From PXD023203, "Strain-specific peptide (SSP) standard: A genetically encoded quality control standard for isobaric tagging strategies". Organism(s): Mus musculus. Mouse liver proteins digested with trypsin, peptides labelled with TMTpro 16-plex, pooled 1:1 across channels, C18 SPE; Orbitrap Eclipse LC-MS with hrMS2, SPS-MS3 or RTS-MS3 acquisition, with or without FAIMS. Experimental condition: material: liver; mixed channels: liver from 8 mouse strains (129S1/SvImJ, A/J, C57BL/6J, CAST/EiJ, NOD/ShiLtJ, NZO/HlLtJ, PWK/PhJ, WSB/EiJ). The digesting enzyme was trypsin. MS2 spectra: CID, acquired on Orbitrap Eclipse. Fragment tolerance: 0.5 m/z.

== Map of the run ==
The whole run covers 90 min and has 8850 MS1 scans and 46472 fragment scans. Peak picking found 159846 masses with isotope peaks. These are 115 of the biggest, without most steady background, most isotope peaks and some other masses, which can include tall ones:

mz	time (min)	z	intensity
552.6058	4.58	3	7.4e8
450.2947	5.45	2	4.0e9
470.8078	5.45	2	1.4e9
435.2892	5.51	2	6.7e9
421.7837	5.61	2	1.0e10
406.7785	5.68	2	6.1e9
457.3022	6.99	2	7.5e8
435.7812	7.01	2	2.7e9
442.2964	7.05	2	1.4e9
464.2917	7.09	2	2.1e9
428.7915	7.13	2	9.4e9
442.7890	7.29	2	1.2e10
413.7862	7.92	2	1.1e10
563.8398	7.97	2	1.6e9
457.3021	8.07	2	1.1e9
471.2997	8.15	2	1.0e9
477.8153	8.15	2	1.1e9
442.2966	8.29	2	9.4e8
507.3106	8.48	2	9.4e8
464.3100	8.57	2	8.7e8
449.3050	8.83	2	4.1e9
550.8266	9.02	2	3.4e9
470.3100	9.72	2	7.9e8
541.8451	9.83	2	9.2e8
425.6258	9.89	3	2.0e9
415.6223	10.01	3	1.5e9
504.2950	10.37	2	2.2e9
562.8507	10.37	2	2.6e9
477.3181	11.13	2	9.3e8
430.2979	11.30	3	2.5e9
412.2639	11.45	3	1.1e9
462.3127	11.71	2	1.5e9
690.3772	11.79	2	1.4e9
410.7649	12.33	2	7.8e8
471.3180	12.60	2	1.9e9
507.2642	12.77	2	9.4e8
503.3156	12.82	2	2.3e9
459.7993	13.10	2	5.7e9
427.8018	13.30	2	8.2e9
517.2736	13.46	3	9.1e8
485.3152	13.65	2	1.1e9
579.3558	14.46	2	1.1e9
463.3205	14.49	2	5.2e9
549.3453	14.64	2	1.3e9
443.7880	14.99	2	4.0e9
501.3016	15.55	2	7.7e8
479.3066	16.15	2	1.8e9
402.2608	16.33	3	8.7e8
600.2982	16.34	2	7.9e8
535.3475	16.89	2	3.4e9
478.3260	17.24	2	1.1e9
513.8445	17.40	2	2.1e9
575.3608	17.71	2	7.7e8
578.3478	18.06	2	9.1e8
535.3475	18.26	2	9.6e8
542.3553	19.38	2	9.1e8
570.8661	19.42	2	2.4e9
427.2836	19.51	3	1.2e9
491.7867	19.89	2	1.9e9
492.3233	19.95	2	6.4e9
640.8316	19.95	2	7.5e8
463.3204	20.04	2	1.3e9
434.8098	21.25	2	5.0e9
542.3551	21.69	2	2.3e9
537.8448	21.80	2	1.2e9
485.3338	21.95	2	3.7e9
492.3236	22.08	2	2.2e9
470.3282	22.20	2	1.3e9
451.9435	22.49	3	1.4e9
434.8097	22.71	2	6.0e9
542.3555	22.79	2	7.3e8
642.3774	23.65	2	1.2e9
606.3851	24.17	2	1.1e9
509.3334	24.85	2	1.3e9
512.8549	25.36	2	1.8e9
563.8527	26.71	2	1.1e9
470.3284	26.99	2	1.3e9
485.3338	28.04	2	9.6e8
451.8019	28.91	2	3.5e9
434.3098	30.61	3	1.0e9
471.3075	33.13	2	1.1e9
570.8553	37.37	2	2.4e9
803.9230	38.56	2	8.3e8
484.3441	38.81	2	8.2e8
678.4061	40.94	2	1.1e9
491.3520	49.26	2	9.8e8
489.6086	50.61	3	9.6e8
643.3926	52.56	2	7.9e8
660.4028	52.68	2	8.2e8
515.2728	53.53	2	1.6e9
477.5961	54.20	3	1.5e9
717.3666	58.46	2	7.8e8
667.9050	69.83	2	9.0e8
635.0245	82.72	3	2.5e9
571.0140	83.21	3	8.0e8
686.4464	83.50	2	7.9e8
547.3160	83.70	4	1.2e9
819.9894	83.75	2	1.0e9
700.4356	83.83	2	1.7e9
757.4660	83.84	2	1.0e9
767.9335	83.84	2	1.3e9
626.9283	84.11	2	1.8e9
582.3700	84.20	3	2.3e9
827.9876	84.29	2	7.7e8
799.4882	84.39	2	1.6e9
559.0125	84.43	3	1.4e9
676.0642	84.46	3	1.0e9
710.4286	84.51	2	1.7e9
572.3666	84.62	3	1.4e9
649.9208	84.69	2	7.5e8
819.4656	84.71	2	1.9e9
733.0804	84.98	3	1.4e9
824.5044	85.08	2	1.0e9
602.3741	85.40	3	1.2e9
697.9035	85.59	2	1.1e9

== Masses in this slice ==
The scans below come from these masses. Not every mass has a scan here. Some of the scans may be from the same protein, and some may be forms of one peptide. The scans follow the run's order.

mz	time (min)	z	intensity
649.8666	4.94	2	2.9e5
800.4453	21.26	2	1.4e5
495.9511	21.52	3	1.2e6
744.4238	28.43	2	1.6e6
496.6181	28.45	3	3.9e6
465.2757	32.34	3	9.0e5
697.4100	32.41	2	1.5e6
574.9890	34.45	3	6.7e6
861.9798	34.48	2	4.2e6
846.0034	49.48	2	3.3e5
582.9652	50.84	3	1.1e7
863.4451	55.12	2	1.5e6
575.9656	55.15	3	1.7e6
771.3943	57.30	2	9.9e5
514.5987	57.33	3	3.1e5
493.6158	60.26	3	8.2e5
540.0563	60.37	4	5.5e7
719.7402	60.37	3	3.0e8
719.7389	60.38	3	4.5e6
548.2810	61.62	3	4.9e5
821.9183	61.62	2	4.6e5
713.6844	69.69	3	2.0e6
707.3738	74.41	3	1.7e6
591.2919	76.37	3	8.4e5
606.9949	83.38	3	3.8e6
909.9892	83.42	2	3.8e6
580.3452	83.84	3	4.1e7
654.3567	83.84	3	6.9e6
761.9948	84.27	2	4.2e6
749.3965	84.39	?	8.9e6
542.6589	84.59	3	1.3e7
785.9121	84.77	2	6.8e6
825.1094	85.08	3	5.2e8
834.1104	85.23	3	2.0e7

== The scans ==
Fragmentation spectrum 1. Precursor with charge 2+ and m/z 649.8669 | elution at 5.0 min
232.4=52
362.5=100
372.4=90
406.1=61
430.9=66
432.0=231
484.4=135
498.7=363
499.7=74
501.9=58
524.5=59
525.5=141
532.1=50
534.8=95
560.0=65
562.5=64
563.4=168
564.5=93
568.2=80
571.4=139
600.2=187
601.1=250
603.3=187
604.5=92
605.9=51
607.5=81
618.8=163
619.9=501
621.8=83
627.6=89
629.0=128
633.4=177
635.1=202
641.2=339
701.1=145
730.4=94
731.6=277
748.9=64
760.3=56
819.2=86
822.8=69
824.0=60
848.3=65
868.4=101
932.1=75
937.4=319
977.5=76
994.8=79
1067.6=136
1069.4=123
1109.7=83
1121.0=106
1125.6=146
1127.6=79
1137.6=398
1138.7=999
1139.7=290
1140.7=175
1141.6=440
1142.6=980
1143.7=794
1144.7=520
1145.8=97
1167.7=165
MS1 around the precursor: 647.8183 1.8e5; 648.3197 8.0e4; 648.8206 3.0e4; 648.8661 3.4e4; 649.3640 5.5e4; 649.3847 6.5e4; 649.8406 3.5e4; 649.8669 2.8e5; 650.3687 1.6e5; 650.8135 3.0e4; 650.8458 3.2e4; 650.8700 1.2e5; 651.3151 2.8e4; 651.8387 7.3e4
Peak labels: 568.2 y5; 937.4 y8 +LQQ; 603.3 b3 +[TMTpro]-GLQ; 731.6 b4 +Q; 868.4 b5 +H; 498.7 b6++ +Q; 1067.6 b7 +A; 641.2 prec-H2O++; 604.5 b3 isotope
Match: [TMTpro]-GLQQHQAGR
Confidence: 0.99
Protein: Mitochondrial inner membrane protein Mpv17 (Mpv17, P19258)

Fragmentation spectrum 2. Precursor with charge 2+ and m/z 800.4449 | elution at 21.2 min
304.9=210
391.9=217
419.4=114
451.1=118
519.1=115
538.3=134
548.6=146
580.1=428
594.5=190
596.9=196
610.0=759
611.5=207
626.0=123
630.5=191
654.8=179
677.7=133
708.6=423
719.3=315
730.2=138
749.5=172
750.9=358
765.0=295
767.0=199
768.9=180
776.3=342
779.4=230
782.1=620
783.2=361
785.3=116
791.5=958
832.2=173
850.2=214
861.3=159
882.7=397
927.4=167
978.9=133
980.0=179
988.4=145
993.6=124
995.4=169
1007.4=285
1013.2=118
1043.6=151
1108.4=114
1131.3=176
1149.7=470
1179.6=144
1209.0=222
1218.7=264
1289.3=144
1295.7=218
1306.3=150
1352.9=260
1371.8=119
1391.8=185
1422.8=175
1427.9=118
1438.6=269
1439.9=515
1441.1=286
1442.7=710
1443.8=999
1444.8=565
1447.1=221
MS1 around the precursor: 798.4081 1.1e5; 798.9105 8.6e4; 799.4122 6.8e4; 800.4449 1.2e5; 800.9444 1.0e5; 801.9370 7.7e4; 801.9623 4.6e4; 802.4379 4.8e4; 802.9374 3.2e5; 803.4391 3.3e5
Peak labels: none
Match: unknown

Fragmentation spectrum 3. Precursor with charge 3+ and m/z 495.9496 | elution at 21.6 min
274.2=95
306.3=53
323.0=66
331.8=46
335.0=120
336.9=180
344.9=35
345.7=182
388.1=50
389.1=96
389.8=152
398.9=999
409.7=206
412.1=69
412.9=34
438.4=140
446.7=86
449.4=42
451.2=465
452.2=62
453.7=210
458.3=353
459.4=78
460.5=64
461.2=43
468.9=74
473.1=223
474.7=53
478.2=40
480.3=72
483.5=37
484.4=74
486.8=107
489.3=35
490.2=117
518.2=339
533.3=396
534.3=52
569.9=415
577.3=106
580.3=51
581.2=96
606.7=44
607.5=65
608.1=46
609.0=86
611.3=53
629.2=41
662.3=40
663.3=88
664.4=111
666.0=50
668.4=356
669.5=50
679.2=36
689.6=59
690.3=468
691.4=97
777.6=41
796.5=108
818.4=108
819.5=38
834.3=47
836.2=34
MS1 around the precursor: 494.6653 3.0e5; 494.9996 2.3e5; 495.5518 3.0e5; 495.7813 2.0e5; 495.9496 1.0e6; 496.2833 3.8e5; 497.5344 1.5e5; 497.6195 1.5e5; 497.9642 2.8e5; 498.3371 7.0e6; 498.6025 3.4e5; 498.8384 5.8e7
Peak labels: 451.2 y1 +K[TMTpro]; 611.3 y2 +C[Carbamidomethyl]; 668.4 y3 +G; 796.5 y4 +Q; 398.9 y4++; 577.3 b3 +[TMTpro]-ANS; 690.3 b4 +I; 345.7 b4++; 818.4 b5 +Q; 409.7 b5++; 438.4 b6++ +G; 518.2 b7++ +C[Carbamidomethyl]; 452.2 y1 isotope; 669.5 y3 isotope; 691.4 b4 isotope; 819.5 b5 isotope
Match: [TMTpro]-ANSIQGC[Carbamidomethyl]K[TMTpro]
Confidence: 0.90
Protein: Coiled-coil domain-containing protein 25 (Ccdc25, Q78PG9)

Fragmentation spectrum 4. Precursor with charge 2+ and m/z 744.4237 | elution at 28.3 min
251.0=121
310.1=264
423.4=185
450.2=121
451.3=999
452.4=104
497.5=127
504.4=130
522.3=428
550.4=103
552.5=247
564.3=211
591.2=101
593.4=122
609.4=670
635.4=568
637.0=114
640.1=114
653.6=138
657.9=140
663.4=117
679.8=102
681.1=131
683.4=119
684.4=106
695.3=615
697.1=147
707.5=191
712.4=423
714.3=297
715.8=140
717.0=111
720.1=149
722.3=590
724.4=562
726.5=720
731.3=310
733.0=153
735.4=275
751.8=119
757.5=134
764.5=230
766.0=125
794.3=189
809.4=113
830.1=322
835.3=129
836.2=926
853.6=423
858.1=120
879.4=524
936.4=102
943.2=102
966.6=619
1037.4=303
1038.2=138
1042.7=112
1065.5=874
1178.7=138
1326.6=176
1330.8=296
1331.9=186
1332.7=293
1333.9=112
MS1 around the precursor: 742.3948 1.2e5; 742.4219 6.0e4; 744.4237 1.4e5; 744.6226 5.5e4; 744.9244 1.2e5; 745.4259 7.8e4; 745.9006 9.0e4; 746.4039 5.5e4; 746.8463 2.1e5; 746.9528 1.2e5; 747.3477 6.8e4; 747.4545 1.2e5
Peak labels: 451.3 y1 +K[TMTpro]; 552.5 y2 +T; 609.4 y3 +G; 724.4 y4 +D; 853.6 y5 +E; 966.6 y6 +L; 1065.5 y7 +V; 1178.7 y8 +I; 310.1 b3 +TAH; 522.3 b5 +IV; 635.4 b6 +L; 764.5 b7 +E; 879.4 b8 +D; 936.4 b9 +G; 1037.4 b10 +T; 707.5 y4-NH3; 735.4 prec-H2O++; 452.4 y1 isotope
Match: TAHIVLEDGTK[TMTpro]
Confidence: 0.99
Protein: Carbamoyl-phosphate synthase [ammonia], mitochondrial (Cps1, Q8C196)

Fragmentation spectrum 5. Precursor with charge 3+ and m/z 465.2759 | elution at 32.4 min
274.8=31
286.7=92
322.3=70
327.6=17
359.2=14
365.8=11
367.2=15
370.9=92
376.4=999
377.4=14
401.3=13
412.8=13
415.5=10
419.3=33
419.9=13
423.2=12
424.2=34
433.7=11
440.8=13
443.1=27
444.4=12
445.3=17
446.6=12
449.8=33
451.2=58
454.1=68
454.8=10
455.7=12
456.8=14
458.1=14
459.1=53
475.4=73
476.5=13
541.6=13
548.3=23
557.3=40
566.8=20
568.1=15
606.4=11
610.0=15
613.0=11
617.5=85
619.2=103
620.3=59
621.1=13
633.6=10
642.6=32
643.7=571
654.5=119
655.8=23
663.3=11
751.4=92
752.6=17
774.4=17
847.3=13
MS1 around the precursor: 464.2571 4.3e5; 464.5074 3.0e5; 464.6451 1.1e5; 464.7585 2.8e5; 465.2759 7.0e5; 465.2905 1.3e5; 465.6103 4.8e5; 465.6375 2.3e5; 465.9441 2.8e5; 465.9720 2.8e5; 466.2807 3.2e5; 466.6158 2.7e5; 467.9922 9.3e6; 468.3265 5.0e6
Peak labels: 557.3 y5; 654.5 y6 +P; 751.4 y7 +P; 475.4 b2 +[TMTpro]-AV; 286.7 b3++ +P; 643.7 b4 +A; 370.9 b5++ +P; 419.3 b6++ +P; 376.4 b1 or y7++; 476.5 b2 isotope
Match: [TMTpro]-AVPAPPPTSPR
Confidence: 0.99
Protein: Serine protease HTRA2, mitochondrial (Htra2, Q9JIY5)

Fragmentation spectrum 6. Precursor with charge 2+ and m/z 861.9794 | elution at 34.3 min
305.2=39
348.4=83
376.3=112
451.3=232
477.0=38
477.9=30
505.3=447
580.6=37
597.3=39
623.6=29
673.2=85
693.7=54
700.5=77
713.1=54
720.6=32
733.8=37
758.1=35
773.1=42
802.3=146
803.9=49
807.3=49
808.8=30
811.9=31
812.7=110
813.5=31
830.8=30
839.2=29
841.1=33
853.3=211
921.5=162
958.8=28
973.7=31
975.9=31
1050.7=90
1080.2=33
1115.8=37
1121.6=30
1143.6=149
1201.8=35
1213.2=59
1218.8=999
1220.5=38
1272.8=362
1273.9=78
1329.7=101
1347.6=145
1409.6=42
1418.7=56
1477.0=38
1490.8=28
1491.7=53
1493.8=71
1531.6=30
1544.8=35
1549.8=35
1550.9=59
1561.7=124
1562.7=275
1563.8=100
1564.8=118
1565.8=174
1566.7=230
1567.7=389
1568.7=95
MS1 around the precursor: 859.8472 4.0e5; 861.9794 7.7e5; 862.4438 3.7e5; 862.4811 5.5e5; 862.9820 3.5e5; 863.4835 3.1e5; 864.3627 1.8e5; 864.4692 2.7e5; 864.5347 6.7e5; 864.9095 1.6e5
Peak labels: 451.3 y1 +K[TMTpro]; 580.6 y2 +E; 693.7 y3 +L; 921.5 y5 +NN; 1050.7 y6 +E; 1121.6 y7 +A; 1218.8 y8 +P; 1347.6 y9 +E; 376.3 b1 +[TMTpro]-A; 505.3 b2 +E; 673.2 b4 +PA; 802.3 b5 +E; 1143.6 b8 +NNL; 1272.8 b9 +E; 1201.8 y8-NH3; 1329.7 y9-H2O; 348.4 a1; 853.3 prec-H2O++; 1273.9 b9 isotope
Match: [TMTpro]-AEPAENNLEK[TMTpro]
Confidence: 0.99
Protein: Aquaporin-9 (Aqp9, Q9JJJ3)

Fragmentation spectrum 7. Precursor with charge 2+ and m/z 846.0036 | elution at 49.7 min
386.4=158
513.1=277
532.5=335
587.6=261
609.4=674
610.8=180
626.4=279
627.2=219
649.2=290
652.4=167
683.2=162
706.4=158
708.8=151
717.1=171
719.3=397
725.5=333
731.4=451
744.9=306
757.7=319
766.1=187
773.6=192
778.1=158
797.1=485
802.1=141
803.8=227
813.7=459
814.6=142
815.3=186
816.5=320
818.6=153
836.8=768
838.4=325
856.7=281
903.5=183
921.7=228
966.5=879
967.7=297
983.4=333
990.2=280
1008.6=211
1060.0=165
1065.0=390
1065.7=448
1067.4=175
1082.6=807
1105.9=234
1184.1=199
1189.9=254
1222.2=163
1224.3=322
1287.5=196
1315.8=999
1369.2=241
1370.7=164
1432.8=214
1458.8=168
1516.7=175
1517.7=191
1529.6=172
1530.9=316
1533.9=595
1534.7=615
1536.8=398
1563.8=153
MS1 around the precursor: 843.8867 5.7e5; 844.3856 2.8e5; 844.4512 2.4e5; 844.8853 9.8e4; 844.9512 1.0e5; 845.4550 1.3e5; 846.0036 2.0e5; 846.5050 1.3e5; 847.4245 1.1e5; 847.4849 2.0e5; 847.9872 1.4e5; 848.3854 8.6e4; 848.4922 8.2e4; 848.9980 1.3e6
Compared with scan 4, the neutral mass is about 203.16 Da heavier. The peaks in common include scan 4's y3, y6 and y7. Moved by the same mass: that scan's b5 to 725.5 (b4 here), b7 to 967.7 (b6 here), b8 to 1082.6 (b7 here).
Peak labels: 609.4 y3 +GTK[TMTpro]; 966.5 y6 +LED; 1065.7 y7 +V; 1315.8 y9 +HI; 626.4 b3 +[TMTpro]-AHI; 725.5 b4 +V; 967.7 b6 +LE; 1082.6 b7 +D; 706.4 y4-H2O; 836.8 prec-H2O++
Match: [TMTpro]-AHIVLEDGTK[TMTpro]
Confidence: 0.99
Protein: Carbamoyl-phosphate synthase [ammonia], mitochondrial (Cps1, Q8C196)

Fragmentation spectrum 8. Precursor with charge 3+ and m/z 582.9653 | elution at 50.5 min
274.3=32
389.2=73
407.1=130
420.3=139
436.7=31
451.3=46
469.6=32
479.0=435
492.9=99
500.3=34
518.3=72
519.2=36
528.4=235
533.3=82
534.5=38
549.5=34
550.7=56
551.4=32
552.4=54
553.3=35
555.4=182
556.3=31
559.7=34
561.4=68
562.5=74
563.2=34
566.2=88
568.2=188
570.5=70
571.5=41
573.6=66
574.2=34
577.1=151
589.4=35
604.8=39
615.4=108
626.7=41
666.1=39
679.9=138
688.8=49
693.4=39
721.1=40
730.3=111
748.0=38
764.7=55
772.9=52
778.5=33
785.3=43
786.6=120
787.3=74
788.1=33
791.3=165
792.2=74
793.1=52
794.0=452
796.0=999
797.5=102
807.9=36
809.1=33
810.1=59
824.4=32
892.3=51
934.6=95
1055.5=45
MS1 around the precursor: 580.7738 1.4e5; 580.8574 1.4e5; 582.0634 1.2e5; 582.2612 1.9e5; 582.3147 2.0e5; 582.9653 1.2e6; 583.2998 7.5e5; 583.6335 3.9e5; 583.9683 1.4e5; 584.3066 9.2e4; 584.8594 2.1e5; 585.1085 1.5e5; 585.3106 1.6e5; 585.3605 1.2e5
Peak labels: 389.2 y3 +TLR; 518.3 y4 +E; 479.0 y8++; 693.4 y12++; 589.4 b3 +[TMTpro]-GLN; 791.3 b5 +SD; 615.4 b9++; 679.9 b10++ +E; 730.3 b11++ +T; 500.3 y4-H2O; 561.4 a3; 577.1 prec-H2O+++; 792.2 b5 isotope
Match: [TMTpro]-GLNSDSVTEETLR with a sodium ion in place of a proton (+21.982 Da) (unlocalised)
Confidence: 0.40
Protein: Carbamoyl-phosphate synthase [ammonia], mitochondrial (Cps1, Q8C196), if the peptide is right

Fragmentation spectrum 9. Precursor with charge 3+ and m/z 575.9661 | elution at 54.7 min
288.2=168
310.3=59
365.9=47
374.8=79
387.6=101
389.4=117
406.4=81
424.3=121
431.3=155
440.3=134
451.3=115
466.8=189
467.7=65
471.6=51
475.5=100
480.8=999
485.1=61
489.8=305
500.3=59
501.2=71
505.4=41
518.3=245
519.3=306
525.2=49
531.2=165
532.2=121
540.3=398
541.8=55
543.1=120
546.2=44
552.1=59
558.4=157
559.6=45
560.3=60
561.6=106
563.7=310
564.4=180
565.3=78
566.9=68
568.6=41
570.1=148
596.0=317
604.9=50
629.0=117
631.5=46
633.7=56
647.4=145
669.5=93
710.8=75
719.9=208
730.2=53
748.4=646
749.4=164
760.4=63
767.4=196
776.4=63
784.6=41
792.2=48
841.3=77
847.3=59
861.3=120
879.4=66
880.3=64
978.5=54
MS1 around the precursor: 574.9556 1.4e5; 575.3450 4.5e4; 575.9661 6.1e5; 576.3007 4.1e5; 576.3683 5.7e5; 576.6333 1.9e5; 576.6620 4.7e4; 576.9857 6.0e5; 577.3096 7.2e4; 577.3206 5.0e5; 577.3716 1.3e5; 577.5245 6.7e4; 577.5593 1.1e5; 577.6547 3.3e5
Peak labels: 288.2 y2 +LR; 389.4 y3 +T; 518.3 y4 +E; 647.4 y5 +E; 748.4 y6 +T; 374.8 y6++; 847.3 y7 +V; 424.3 y7++; 525.2 y9++ +DS; 475.5 b2 +[TMTpro]-GL; 879.4 b6; 440.3 b6++; 978.5 b7 +V; 489.8 b7++; 540.3 b8++ +T; 604.9 b9++ +E; 669.5 b10++ +E; 719.9 b11++ +T; 776.4 b12++ +L; 500.3 y4-H2O; 501.2 y4-NH3; 431.3 b6-H2O++; 480.8 b7-H2O++; 596.0 b9-H2O++; 767.4 b12-H2O++; 570.1 prec-H2O+++; 749.4 y6 isotope
Match: [TMTpro]-GLN[Deamidated]SDSVTEETLR
Confidence: 0.95
Protein: Carbamoyl-phosphate synthase [ammonia], mitochondrial (Cps1, Q8C196)

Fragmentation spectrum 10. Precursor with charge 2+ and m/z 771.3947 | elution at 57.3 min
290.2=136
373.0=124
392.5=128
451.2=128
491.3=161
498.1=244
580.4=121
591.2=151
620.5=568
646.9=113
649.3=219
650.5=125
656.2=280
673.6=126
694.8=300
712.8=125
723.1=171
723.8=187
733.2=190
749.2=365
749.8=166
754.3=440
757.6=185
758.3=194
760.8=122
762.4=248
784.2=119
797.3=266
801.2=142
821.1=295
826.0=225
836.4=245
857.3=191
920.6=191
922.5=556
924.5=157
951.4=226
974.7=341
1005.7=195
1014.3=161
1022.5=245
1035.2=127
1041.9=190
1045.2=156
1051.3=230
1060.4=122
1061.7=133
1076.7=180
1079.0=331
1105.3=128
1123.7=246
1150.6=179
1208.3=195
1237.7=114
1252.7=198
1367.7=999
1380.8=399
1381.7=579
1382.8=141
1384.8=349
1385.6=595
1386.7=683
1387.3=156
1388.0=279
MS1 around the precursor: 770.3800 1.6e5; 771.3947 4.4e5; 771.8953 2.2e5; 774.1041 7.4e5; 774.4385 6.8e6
Peak labels: 290.2 y2 +DR; 591.2 y5 +ATE; 922.5 y8 +SIM; 1051.3 y9 +E; 1150.6 y10 +V; 392.5 b1 +[TMTpro]-S; 491.3 b2 +V; 620.5 b3 +E; 951.4 b6 +SIM; 1022.5 b7 +A; 1123.7 b8 +T; 1252.7 b9 +E; 1367.7 b10 +D; 762.4 prec-H2O++
Match: [TMTpro]-SVESIMATEDR
Confidence: 0.99
Protein: Carbamoyl-phosphate synthase [ammonia], mitochondrial (Cps1, Q8C196)

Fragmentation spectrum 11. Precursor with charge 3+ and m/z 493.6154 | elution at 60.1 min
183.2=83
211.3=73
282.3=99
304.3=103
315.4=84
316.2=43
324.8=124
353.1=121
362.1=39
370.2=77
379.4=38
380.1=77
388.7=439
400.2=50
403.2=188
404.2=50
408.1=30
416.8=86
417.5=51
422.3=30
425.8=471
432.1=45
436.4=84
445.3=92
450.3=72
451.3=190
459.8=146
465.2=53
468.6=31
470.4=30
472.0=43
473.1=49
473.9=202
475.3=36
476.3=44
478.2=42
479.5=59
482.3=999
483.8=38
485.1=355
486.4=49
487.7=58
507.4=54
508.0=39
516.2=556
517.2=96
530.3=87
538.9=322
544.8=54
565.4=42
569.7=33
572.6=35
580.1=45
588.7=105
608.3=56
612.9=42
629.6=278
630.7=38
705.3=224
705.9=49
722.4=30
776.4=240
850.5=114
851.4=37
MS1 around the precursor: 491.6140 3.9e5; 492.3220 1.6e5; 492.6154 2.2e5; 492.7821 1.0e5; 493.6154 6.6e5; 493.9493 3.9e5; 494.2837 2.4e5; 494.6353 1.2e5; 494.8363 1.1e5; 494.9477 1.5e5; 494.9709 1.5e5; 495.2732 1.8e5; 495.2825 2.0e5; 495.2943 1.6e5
Peak labels: 304.3 y2 +ER; 403.2 y3 +V; 516.2 y4 +L; 629.6 y5 +I; 315.4 y5++; 379.4 y6++ +Q; 436.4 y7++ +N; 507.4 b2 +[TMTpro]-AM; 608.3 b3 +T; 722.4 b4 +N; 850.5 b5 +Q; 425.8 b5++; 482.3 b6++ +I; 538.9 b7++ +L; 588.7 b8++ +V; 705.3 b4-NH3; 416.8 b5-H2O++; 404.2 y3 isotope; 517.2 y4 isotope; 630.7 y5 isotope; 851.4 b5 isotope
Match: [TMTpro]-AMTNQILVER
Confidence: 0.99
Protein: Carbamoyl-phosphate synthase [ammonia], mitochondrial (Cps1, Q8C196)

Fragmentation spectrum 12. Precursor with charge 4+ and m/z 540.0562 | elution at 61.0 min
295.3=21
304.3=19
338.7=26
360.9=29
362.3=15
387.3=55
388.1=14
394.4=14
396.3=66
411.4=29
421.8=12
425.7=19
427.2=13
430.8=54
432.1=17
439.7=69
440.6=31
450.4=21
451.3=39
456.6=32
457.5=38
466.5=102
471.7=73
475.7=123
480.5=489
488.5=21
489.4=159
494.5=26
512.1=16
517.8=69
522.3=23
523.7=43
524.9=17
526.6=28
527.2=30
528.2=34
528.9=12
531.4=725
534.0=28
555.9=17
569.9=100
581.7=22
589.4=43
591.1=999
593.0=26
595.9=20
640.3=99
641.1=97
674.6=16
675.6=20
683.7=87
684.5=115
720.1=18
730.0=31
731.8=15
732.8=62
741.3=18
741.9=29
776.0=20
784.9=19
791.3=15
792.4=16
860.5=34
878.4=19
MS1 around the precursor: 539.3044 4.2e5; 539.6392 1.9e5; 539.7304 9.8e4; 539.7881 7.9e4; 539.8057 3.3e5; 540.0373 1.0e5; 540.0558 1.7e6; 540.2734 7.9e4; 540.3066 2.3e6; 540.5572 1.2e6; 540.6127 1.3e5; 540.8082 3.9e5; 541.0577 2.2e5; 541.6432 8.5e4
Peak labels: 451.3 y1 +K[TMTpro]; 591.1 y7++; 640.3 y8++ +V; 683.7 y9++ +S; 489.4 b7++; 860.5 b6-H2O; 480.5 b7-H2O++; 475.7 y5++ or b2
Match: [TMTpro]-GLNSDSVTEETLRK[TMTpro]
Confidence: 0.99
Protein: Carbamoyl-phosphate synthase [ammonia], mitochondrial (Cps1, Q8C196)

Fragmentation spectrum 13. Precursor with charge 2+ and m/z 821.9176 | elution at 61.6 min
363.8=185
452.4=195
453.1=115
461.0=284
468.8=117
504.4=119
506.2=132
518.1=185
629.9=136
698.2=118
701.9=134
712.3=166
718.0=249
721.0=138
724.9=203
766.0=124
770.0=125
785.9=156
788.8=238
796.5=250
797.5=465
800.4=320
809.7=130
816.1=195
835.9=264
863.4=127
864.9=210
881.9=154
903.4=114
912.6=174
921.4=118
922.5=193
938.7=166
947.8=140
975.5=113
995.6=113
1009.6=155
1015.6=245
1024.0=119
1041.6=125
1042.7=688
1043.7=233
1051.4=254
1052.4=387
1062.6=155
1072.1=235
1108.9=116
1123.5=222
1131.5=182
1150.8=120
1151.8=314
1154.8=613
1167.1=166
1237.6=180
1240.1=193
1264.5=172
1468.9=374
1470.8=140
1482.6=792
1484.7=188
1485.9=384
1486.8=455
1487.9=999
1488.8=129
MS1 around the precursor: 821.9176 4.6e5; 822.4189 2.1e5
Relative to scan 10, this peptide measures about 101.05 Da heavier. Shared peaks include scan 10's y8 and y9. Shifted by that mass: scan 10's b6 to 1052.4 (b7 here), b7 to 1123.5 (b8 here), b10 to 1468.9 (b11 here).
Peak labels: 922.5 y8; 1051.4 y9 +E; 1237.6 y11 +SV; 921.4 b6; 1052.4 b7 +M; 1123.5 b8 +A; 1468.9 b11 +TED; 903.4 b6-H2O
Match: [TMTpro]-TSVESIMATEDR
Confidence: 0.90
Protein: Carbamoyl-phosphate synthase [ammonia], mitochondrial (Cps1, Q8C196)

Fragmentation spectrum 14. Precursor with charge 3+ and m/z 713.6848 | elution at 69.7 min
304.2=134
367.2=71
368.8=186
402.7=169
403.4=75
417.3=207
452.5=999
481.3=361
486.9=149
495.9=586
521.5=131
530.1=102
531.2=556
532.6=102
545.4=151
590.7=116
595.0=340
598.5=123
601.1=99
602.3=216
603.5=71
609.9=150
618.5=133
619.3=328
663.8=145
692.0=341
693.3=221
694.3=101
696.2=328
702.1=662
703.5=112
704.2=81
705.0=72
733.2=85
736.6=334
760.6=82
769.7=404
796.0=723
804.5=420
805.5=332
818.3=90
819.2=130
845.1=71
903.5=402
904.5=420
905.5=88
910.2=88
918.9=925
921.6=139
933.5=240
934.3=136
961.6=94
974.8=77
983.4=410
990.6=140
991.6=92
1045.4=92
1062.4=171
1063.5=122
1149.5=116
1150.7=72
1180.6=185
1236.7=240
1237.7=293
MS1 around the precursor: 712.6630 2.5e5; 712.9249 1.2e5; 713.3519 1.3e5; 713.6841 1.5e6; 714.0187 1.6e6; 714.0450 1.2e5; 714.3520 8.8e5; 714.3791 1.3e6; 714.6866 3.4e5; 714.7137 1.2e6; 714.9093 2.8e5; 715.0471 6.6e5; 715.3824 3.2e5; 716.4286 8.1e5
Peak labels: 304.2 y2 +ER; 417.3 y3 +L; 531.2 y4 +N; 602.3 y5 +A; 703.5 y6 +T; 818.3 y7 +D; 933.5 y8 +D; 1062.4 y9 +E; 1149.5 y10 +S; 1236.7 y11 +S; 704.2 y13++ +AV; 367.2 b4++; 804.5 b5 +A; 903.5 b6 +V; 990.6 b7 +S; 769.7 b12++; 918.9 b15++ +ANL; 983.4 b16++ +E; 595.0 b9-H2O++; 760.6 b12-H2O++; 796.0 b13-H2O++; 991.6 b7 isotope; 1063.5 y9 isotope; 1150.7 y10 isotope
Match: [TMTpro]-DLEAAVSSEDDTANLER
Confidence: 0.99
Protein: Immunity-related GTPase family M protein 3 (Igtp, Q9DCE9)

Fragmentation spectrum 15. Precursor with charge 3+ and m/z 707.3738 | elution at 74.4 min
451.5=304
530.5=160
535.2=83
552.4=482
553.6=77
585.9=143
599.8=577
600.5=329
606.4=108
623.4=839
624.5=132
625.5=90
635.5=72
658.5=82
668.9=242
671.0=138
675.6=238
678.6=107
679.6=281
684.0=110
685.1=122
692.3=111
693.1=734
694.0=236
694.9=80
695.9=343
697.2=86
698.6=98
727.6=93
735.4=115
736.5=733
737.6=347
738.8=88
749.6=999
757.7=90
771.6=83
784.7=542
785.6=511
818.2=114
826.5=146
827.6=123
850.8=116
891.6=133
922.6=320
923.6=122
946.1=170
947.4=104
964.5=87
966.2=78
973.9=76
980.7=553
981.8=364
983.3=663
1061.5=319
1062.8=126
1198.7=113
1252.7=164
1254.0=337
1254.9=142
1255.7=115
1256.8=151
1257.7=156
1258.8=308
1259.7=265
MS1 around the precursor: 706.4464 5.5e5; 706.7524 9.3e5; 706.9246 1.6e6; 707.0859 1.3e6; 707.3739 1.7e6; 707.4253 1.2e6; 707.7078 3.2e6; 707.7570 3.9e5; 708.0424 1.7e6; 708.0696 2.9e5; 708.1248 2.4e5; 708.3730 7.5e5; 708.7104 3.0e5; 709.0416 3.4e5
Peak labels: 451.5 y1 +K[TMTpro]; 552.4 y2 +T; 623.4 y3 +A; 736.5 y4 +L; 922.6 y5 +W; 530.5 y6++ +H; 668.9 y8++ +YN; 947.4 b5; 1061.5 b6 +N; 1198.7 b7 +H; 599.8 b7++; 693.1 b8++ +W; 749.6 b9++ +L; 784.7 b10++ +A; 606.4 y3-NH3; 684.0 b8-H2O++; 826.5 b11-H2O++; 553.6 y2 isotope; 624.5 y3 isotope; 737.6 y4 isotope; 923.6 y5 isotope
Match: [TMTpro]-YSNDYNHWLATK[TMTpro]
Confidence: 0.99
Protein: Carbamoyl-phosphate synthase [ammonia], mitochondrial (Cps1, Q8C196)

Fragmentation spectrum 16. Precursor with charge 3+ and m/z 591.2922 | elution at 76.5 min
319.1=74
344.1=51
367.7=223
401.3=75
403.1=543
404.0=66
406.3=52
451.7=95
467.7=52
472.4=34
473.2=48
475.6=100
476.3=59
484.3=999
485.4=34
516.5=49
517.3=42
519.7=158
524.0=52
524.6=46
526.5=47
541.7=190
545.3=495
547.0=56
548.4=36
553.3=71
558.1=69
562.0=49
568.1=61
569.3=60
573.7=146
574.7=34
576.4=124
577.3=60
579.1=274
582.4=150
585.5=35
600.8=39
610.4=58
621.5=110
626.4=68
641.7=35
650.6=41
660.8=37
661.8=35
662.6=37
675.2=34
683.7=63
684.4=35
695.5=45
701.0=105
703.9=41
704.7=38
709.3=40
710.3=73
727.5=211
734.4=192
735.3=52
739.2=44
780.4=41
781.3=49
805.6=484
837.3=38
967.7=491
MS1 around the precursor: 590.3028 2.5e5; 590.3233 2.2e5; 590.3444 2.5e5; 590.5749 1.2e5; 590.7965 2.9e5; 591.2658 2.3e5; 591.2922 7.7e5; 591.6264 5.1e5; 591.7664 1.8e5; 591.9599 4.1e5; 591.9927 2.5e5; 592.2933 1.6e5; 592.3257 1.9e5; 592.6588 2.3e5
Peak labels: 319.1 y3 +GSR; 406.3 y4 +S; 553.3 y5 +F; 967.7 y9; 484.3 y9++; 519.7 y10++ +A; 576.4 y11++ +L; 621.5 b4; 734.4 b5 +L; 805.6 b6 +A; 451.7 b7++ +P; 727.5 b12++; 475.6 y9-H2O++; 735.3 b5 isotope
Match: [TMTpro]-SDGGLAPMDAFSGSR
Confidence: 0.99
Protein: 5-oxoprolinase (Oplah, Q8K010)

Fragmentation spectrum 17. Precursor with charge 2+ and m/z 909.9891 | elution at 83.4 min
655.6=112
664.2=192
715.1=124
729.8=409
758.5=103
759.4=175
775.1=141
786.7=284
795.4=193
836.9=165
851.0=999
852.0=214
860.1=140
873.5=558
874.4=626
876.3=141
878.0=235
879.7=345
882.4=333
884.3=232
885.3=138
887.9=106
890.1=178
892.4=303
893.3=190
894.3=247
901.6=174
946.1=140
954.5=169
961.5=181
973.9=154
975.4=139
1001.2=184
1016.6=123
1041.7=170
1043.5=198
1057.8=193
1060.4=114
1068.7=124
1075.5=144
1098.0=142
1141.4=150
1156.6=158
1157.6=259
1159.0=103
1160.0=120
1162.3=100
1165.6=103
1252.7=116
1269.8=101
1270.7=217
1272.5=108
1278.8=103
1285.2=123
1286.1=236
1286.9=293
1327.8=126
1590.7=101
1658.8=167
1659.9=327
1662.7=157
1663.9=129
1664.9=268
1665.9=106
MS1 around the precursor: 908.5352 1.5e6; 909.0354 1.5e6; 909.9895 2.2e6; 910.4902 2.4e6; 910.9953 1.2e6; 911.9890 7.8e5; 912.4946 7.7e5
Peak labels: 758.5 b4; 873.5 b5 +D; 1043.5 b7 +GL; 1156.6 b8 +I; 1269.8 b9 +L; 729.8 b11++ +GM; 759.4 y8-NH3; 1252.7 b9-NH3
Match: [TMTpro]-AERPDGLILGMGGQT
Confidence: 0.99
Protein: Carbamoyl-phosphate synthase [ammonia], mitochondrial (Cps1, Q8C196)

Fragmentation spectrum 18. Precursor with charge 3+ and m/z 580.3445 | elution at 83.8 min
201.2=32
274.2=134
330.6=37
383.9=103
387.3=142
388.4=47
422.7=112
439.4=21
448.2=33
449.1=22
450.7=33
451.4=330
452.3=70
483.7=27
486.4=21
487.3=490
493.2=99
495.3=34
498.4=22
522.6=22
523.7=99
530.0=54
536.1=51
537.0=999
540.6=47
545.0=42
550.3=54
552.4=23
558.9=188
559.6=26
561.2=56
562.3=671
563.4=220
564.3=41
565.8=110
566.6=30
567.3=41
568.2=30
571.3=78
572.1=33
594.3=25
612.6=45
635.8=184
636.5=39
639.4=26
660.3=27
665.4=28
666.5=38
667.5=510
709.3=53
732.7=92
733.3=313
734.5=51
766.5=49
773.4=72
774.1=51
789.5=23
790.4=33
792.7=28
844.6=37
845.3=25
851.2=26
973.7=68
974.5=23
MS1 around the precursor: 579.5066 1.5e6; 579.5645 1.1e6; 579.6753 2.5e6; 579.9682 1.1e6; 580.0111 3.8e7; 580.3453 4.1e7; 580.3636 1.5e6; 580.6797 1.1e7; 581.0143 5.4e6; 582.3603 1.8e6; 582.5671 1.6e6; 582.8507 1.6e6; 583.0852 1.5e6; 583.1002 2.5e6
Peak labels: 451.4 y1 +K[TMTpro]; 552.4 y2 +T; 667.5 y3 +S[Formyl]; 766.5 y4 +V; 383.9 y4++; 540.6 y7++ +IAE; 274.2 b2++ +[TMTpro]-QN; 660.3 b3 +L; 387.3 b4++ +I; 844.6 b5 +A; 422.7 b5++; 973.7 b6 +E; 487.3 b6++; 537.0 b7++ +V; 635.8 b9-H2O++; 452.3 y1 isotope
Match: [TMTpro]-QNLIAEVS[Formyl]TK[TMTpro]
Confidence: 0.85
Not ruled out: [TMTpro]-QNLIAEVST[Formyl]K[TMTpro] [0.05]
Protein: Carbamoyl-phosphate synthase [ammonia], mitochondrial (Cps1, Q8C196)

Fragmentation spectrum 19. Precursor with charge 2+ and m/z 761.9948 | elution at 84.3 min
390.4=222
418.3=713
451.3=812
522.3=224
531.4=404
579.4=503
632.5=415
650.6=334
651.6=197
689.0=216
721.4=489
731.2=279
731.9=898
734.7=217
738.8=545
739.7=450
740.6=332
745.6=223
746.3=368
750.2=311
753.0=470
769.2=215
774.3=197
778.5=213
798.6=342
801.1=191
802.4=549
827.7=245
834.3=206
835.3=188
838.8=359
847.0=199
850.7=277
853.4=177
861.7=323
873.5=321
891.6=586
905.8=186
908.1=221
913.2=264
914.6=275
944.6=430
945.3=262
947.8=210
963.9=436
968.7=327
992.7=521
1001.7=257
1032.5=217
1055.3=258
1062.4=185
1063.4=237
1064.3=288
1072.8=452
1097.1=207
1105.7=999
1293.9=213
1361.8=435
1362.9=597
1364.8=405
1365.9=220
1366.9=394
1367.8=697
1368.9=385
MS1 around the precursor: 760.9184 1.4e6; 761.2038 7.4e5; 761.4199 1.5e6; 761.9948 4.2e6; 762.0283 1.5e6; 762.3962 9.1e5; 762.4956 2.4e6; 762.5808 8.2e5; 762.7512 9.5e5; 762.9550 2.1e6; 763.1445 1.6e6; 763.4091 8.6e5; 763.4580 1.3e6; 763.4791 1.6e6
Peak labels: 451.3 y1 +K[TMTpro]; 522.3 y2 +A; 579.4 y3 +G; 721.4 y5 +AA; 891.6 y7 +GL; 992.7 y8 +T; 1105.7 y9 +I; 418.3 b1 +[TMTpro]-I; 531.4 b2 +I; 632.5 b3 +T; 873.5 b6 +GLA; 944.6 b7 +A; 1001.7 b8 +G; 1072.8 b9 +A; 390.4 a1; 753.0 prec-H2O++
Match: [TMTpro]-IITGLAAGAK[TMTpro]
Confidence: 0.99
Protein: Carbamoyl-phosphate synthase [ammonia], mitochondrial (Cps1, Q8C196)

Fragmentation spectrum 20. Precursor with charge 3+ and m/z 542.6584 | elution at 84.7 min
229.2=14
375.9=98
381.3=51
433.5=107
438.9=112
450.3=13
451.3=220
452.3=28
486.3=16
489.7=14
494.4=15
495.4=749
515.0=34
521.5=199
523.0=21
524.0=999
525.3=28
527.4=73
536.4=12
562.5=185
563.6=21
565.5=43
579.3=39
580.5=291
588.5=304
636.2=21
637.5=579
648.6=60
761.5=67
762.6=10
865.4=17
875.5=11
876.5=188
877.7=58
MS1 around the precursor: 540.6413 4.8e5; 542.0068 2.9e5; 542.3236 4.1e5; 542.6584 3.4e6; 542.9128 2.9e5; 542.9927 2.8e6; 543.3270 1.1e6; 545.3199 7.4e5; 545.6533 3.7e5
Peak labels: 451.3 y1 +K[TMTpro]; 580.5 y2 +T[Formyl]; 637.5 y3 +G; 375.9 y4++ +L; 648.6 b3 +[TMTpro]-ETL; 761.5 b4 +I; 381.3 b4++; 876.5 b5 +D; 438.9 b5++; 495.4 b6++ +L; 524.0 b7++ +G; 588.5 b8++ +T[Formyl]; 562.5 y2-H2O; 515.0 b7-H2O++; 579.3 b8-H2O++; 433.5 y5++ or y1-H2O; 452.3 y1 isotope; 563.6 y2-H2O isotope; 762.6 b4 isotope; 877.7 b5 isotope
Match: [TMTpro]-ETLIDLGT[Formyl]K[TMTpro]
Confidence: 0.90
Protein: Carbamoyl-phosphate synthase [ammonia], mitochondrial (Cps1, Q8C196)

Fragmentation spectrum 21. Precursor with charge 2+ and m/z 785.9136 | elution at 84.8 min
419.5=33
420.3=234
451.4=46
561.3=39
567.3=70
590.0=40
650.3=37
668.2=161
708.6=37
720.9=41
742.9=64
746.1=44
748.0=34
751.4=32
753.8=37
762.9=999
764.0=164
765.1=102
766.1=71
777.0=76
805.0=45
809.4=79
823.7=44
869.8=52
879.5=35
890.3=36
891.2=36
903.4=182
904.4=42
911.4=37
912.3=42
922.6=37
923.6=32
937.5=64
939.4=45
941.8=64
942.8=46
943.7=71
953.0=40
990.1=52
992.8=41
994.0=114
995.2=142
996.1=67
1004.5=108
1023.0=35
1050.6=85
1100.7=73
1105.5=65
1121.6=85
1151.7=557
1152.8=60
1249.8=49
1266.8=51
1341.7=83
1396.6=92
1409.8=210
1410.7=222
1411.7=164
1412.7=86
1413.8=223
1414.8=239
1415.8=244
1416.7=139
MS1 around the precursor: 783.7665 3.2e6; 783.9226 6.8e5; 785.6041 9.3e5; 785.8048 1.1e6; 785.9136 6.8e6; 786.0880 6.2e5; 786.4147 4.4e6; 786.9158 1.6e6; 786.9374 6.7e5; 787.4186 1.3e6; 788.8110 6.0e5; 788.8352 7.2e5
Peak labels: 903.4 y9; 1004.5 y10 +T; 1151.7 y11 +F; 420.3 b1 +[TMTpro]-D; 567.3 b2 +F; 668.2 b3 +T; 937.5 b6 +PS[Formyl]G; 1050.6 b7 +I; 1121.6 b8 +A; 1396.6 b11 +GAF; 650.3 b3-H2O; 777.0 prec-H2O++; 904.4 y9 isotope; 1152.8 y11 isotope
Match: [TMTpro]-DFTPS[Formyl]GIAGAFR
Confidence: 0.85
Protein: ATP synthase F(0) complex subunit f, mitochondrial (Atp5mf, P56135)

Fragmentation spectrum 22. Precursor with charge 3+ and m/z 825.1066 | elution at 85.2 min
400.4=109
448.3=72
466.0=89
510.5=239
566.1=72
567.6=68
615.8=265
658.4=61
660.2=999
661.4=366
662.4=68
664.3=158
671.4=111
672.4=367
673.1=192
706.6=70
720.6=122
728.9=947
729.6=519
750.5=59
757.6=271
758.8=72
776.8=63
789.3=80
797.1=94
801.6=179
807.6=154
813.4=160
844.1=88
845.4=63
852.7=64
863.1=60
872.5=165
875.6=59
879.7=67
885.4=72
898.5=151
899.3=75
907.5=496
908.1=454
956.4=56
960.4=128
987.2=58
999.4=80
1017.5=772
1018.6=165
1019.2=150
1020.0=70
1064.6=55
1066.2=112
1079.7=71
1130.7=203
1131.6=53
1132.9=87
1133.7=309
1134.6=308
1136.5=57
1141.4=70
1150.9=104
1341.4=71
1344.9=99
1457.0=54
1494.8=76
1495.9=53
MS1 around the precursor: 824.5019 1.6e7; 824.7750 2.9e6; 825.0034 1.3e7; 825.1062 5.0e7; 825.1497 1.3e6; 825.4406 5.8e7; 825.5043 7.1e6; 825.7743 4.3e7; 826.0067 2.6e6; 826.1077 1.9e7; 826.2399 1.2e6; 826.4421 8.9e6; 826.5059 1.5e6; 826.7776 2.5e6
Peak labels: 448.3 y4; 660.2 y6 +PD; 845.4 y9 +GGA; 960.4 y10 +N[Deamidated]; 1017.5 y11 +G; 1130.7 y12 +I; 879.7 y18++; 510.5 b7++; 1133.7 b8 +N; 615.8 b9++ +P; 672.4 b10++ +I; 1457.0 b11 +I; 728.9 b11++; 757.6 b12++ +G; 907.5 b16++; 863.1 b15-H2O++; 898.5 b16-H2O++; 661.4 y6 isotope; 1018.6 y11 isotope; 1131.6 y12 isotope
Match: [TMTpro]-GQILTMANPIIGN[Deamidated]GGAPDTTAR
Confidence: 0.85
Protein: Carbamoyl-phosphate synthase [ammonia], mitochondrial (Cps1, Q8C196)

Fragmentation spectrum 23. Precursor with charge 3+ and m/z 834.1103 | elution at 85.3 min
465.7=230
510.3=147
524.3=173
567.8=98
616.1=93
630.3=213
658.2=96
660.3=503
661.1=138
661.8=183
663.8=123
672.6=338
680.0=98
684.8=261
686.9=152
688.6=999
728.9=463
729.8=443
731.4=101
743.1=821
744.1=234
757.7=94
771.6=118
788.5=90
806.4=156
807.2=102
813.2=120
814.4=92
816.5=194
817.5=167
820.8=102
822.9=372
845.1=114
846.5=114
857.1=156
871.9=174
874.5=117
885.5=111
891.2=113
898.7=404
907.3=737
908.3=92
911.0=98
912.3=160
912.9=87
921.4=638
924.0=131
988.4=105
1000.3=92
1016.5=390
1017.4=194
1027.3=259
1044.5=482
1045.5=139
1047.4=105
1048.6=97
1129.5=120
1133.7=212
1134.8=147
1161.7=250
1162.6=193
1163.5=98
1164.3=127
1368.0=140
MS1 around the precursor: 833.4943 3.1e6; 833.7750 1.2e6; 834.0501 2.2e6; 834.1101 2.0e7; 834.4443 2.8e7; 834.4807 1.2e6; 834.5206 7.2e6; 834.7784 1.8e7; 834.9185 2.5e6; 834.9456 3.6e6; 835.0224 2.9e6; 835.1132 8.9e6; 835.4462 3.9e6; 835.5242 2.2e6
Peak labels: none
Match: no peptide assigned

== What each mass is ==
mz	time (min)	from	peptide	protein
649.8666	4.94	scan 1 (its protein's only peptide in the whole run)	[TMTpro]-GLQQHQAGR	Mpv17 (rests on one peptide)
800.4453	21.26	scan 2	unlabelled	-
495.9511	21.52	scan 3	[TMTpro]-ANSIQGC[Carbamidomethyl]K[TMTpro]	Ccdc25
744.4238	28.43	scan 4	TAHIVLEDGTK[TMTpro]	Cps1
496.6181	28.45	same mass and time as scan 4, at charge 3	TAHIVLEDGTK[TMTpro]	Cps1
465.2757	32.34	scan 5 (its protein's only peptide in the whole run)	[TMTpro]-AVPAPPPTSPR	Htra2 (rests on one peptide)
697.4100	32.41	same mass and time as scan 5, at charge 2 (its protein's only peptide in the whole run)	[TMTpro]-AVPAPPPTSPR	Htra2 (rests on one peptide)
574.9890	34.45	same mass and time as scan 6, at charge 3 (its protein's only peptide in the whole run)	[TMTpro]-AEPAENNLEK[TMTpro]	Aqp9 (rests on one peptide)
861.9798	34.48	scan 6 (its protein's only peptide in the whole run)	[TMTpro]-AEPAENNLEK[TMTpro]	Aqp9 (rests on one peptide)
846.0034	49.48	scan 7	[TMTpro]-AHIVLEDGTK[TMTpro]	Cps1
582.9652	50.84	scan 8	[TMTpro]-GLNSDSVTEETLR with a sodium ion in place of a proton (+21.982 Da) (unlocalised) (only a guess)	Cps1, if the peptide is right
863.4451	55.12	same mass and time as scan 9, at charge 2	[TMTpro]-GLN[Deamidated]SDSVTEETLR	Cps1
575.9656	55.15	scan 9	[TMTpro]-GLN[Deamidated]SDSVTEETLR	Cps1
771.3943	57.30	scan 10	[TMTpro]-SVESIMATEDR	Cps1
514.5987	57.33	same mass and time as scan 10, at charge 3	[TMTpro]-SVESIMATEDR	Cps1
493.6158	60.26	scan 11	[TMTpro]-AMTNQILVER	Cps1
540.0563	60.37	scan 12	[TMTpro]-GLNSDSVTEETLRK[TMTpro]	Cps1
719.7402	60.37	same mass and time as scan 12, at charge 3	[TMTpro]-GLNSDSVTEETLRK[TMTpro]	Cps1
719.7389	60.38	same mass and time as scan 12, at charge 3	[TMTpro]-GLNSDSVTEETLRK[TMTpro]	Cps1
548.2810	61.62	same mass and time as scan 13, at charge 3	[TMTpro]-TSVESIMATEDR	Cps1
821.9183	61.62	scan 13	[TMTpro]-TSVESIMATEDR	Cps1
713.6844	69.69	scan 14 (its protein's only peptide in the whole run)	[TMTpro]-DLEAAVSSEDDTANLER	Igtp (rests on one peptide)
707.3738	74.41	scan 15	[TMTpro]-YSNDYNHWLATK[TMTpro]	Cps1
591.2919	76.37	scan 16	[TMTpro]-SDGGLAPMDAFSGSR	Oplah
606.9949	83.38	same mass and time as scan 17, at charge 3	[TMTpro]-AERPDGLILGMGGQT	Cps1
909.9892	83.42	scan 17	[TMTpro]-AERPDGLILGMGGQT	Cps1
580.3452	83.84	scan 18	[TMTpro]-QNLIAEVS[Formyl]TK[TMTpro] (site uncertain)	Cps1
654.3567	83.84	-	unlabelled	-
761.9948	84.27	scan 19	[TMTpro]-IITGLAAGAK[TMTpro]	Cps1
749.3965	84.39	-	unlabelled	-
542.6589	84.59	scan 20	[TMTpro]-ETLIDLGT[Formyl]K[TMTpro]	Cps1
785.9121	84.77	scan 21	[TMTpro]-DFTPS[Formyl]GIAGAFR	Atp5mf
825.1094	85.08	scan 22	[TMTpro]-GQILTMANPIIGN[Deamidated]GGAPDTTAR	Cps1
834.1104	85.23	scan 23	unlabelled	-

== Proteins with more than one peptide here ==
- Scans 4, 7, 9, 10, 11, 12, 13, 15, 17, 18, 19, 20 and 22: 13 peptides of Carbamoyl-phosphate synthase [ammonia], mitochondrial (Cps1, Q8C196). These scans cover residues 45-55, 91-112, 136-147, 198-207, 298-307, 498-512, 536-547, 604-612, 615-624 and 893-906 of its 1500 residues. Scan 8 may belong here too.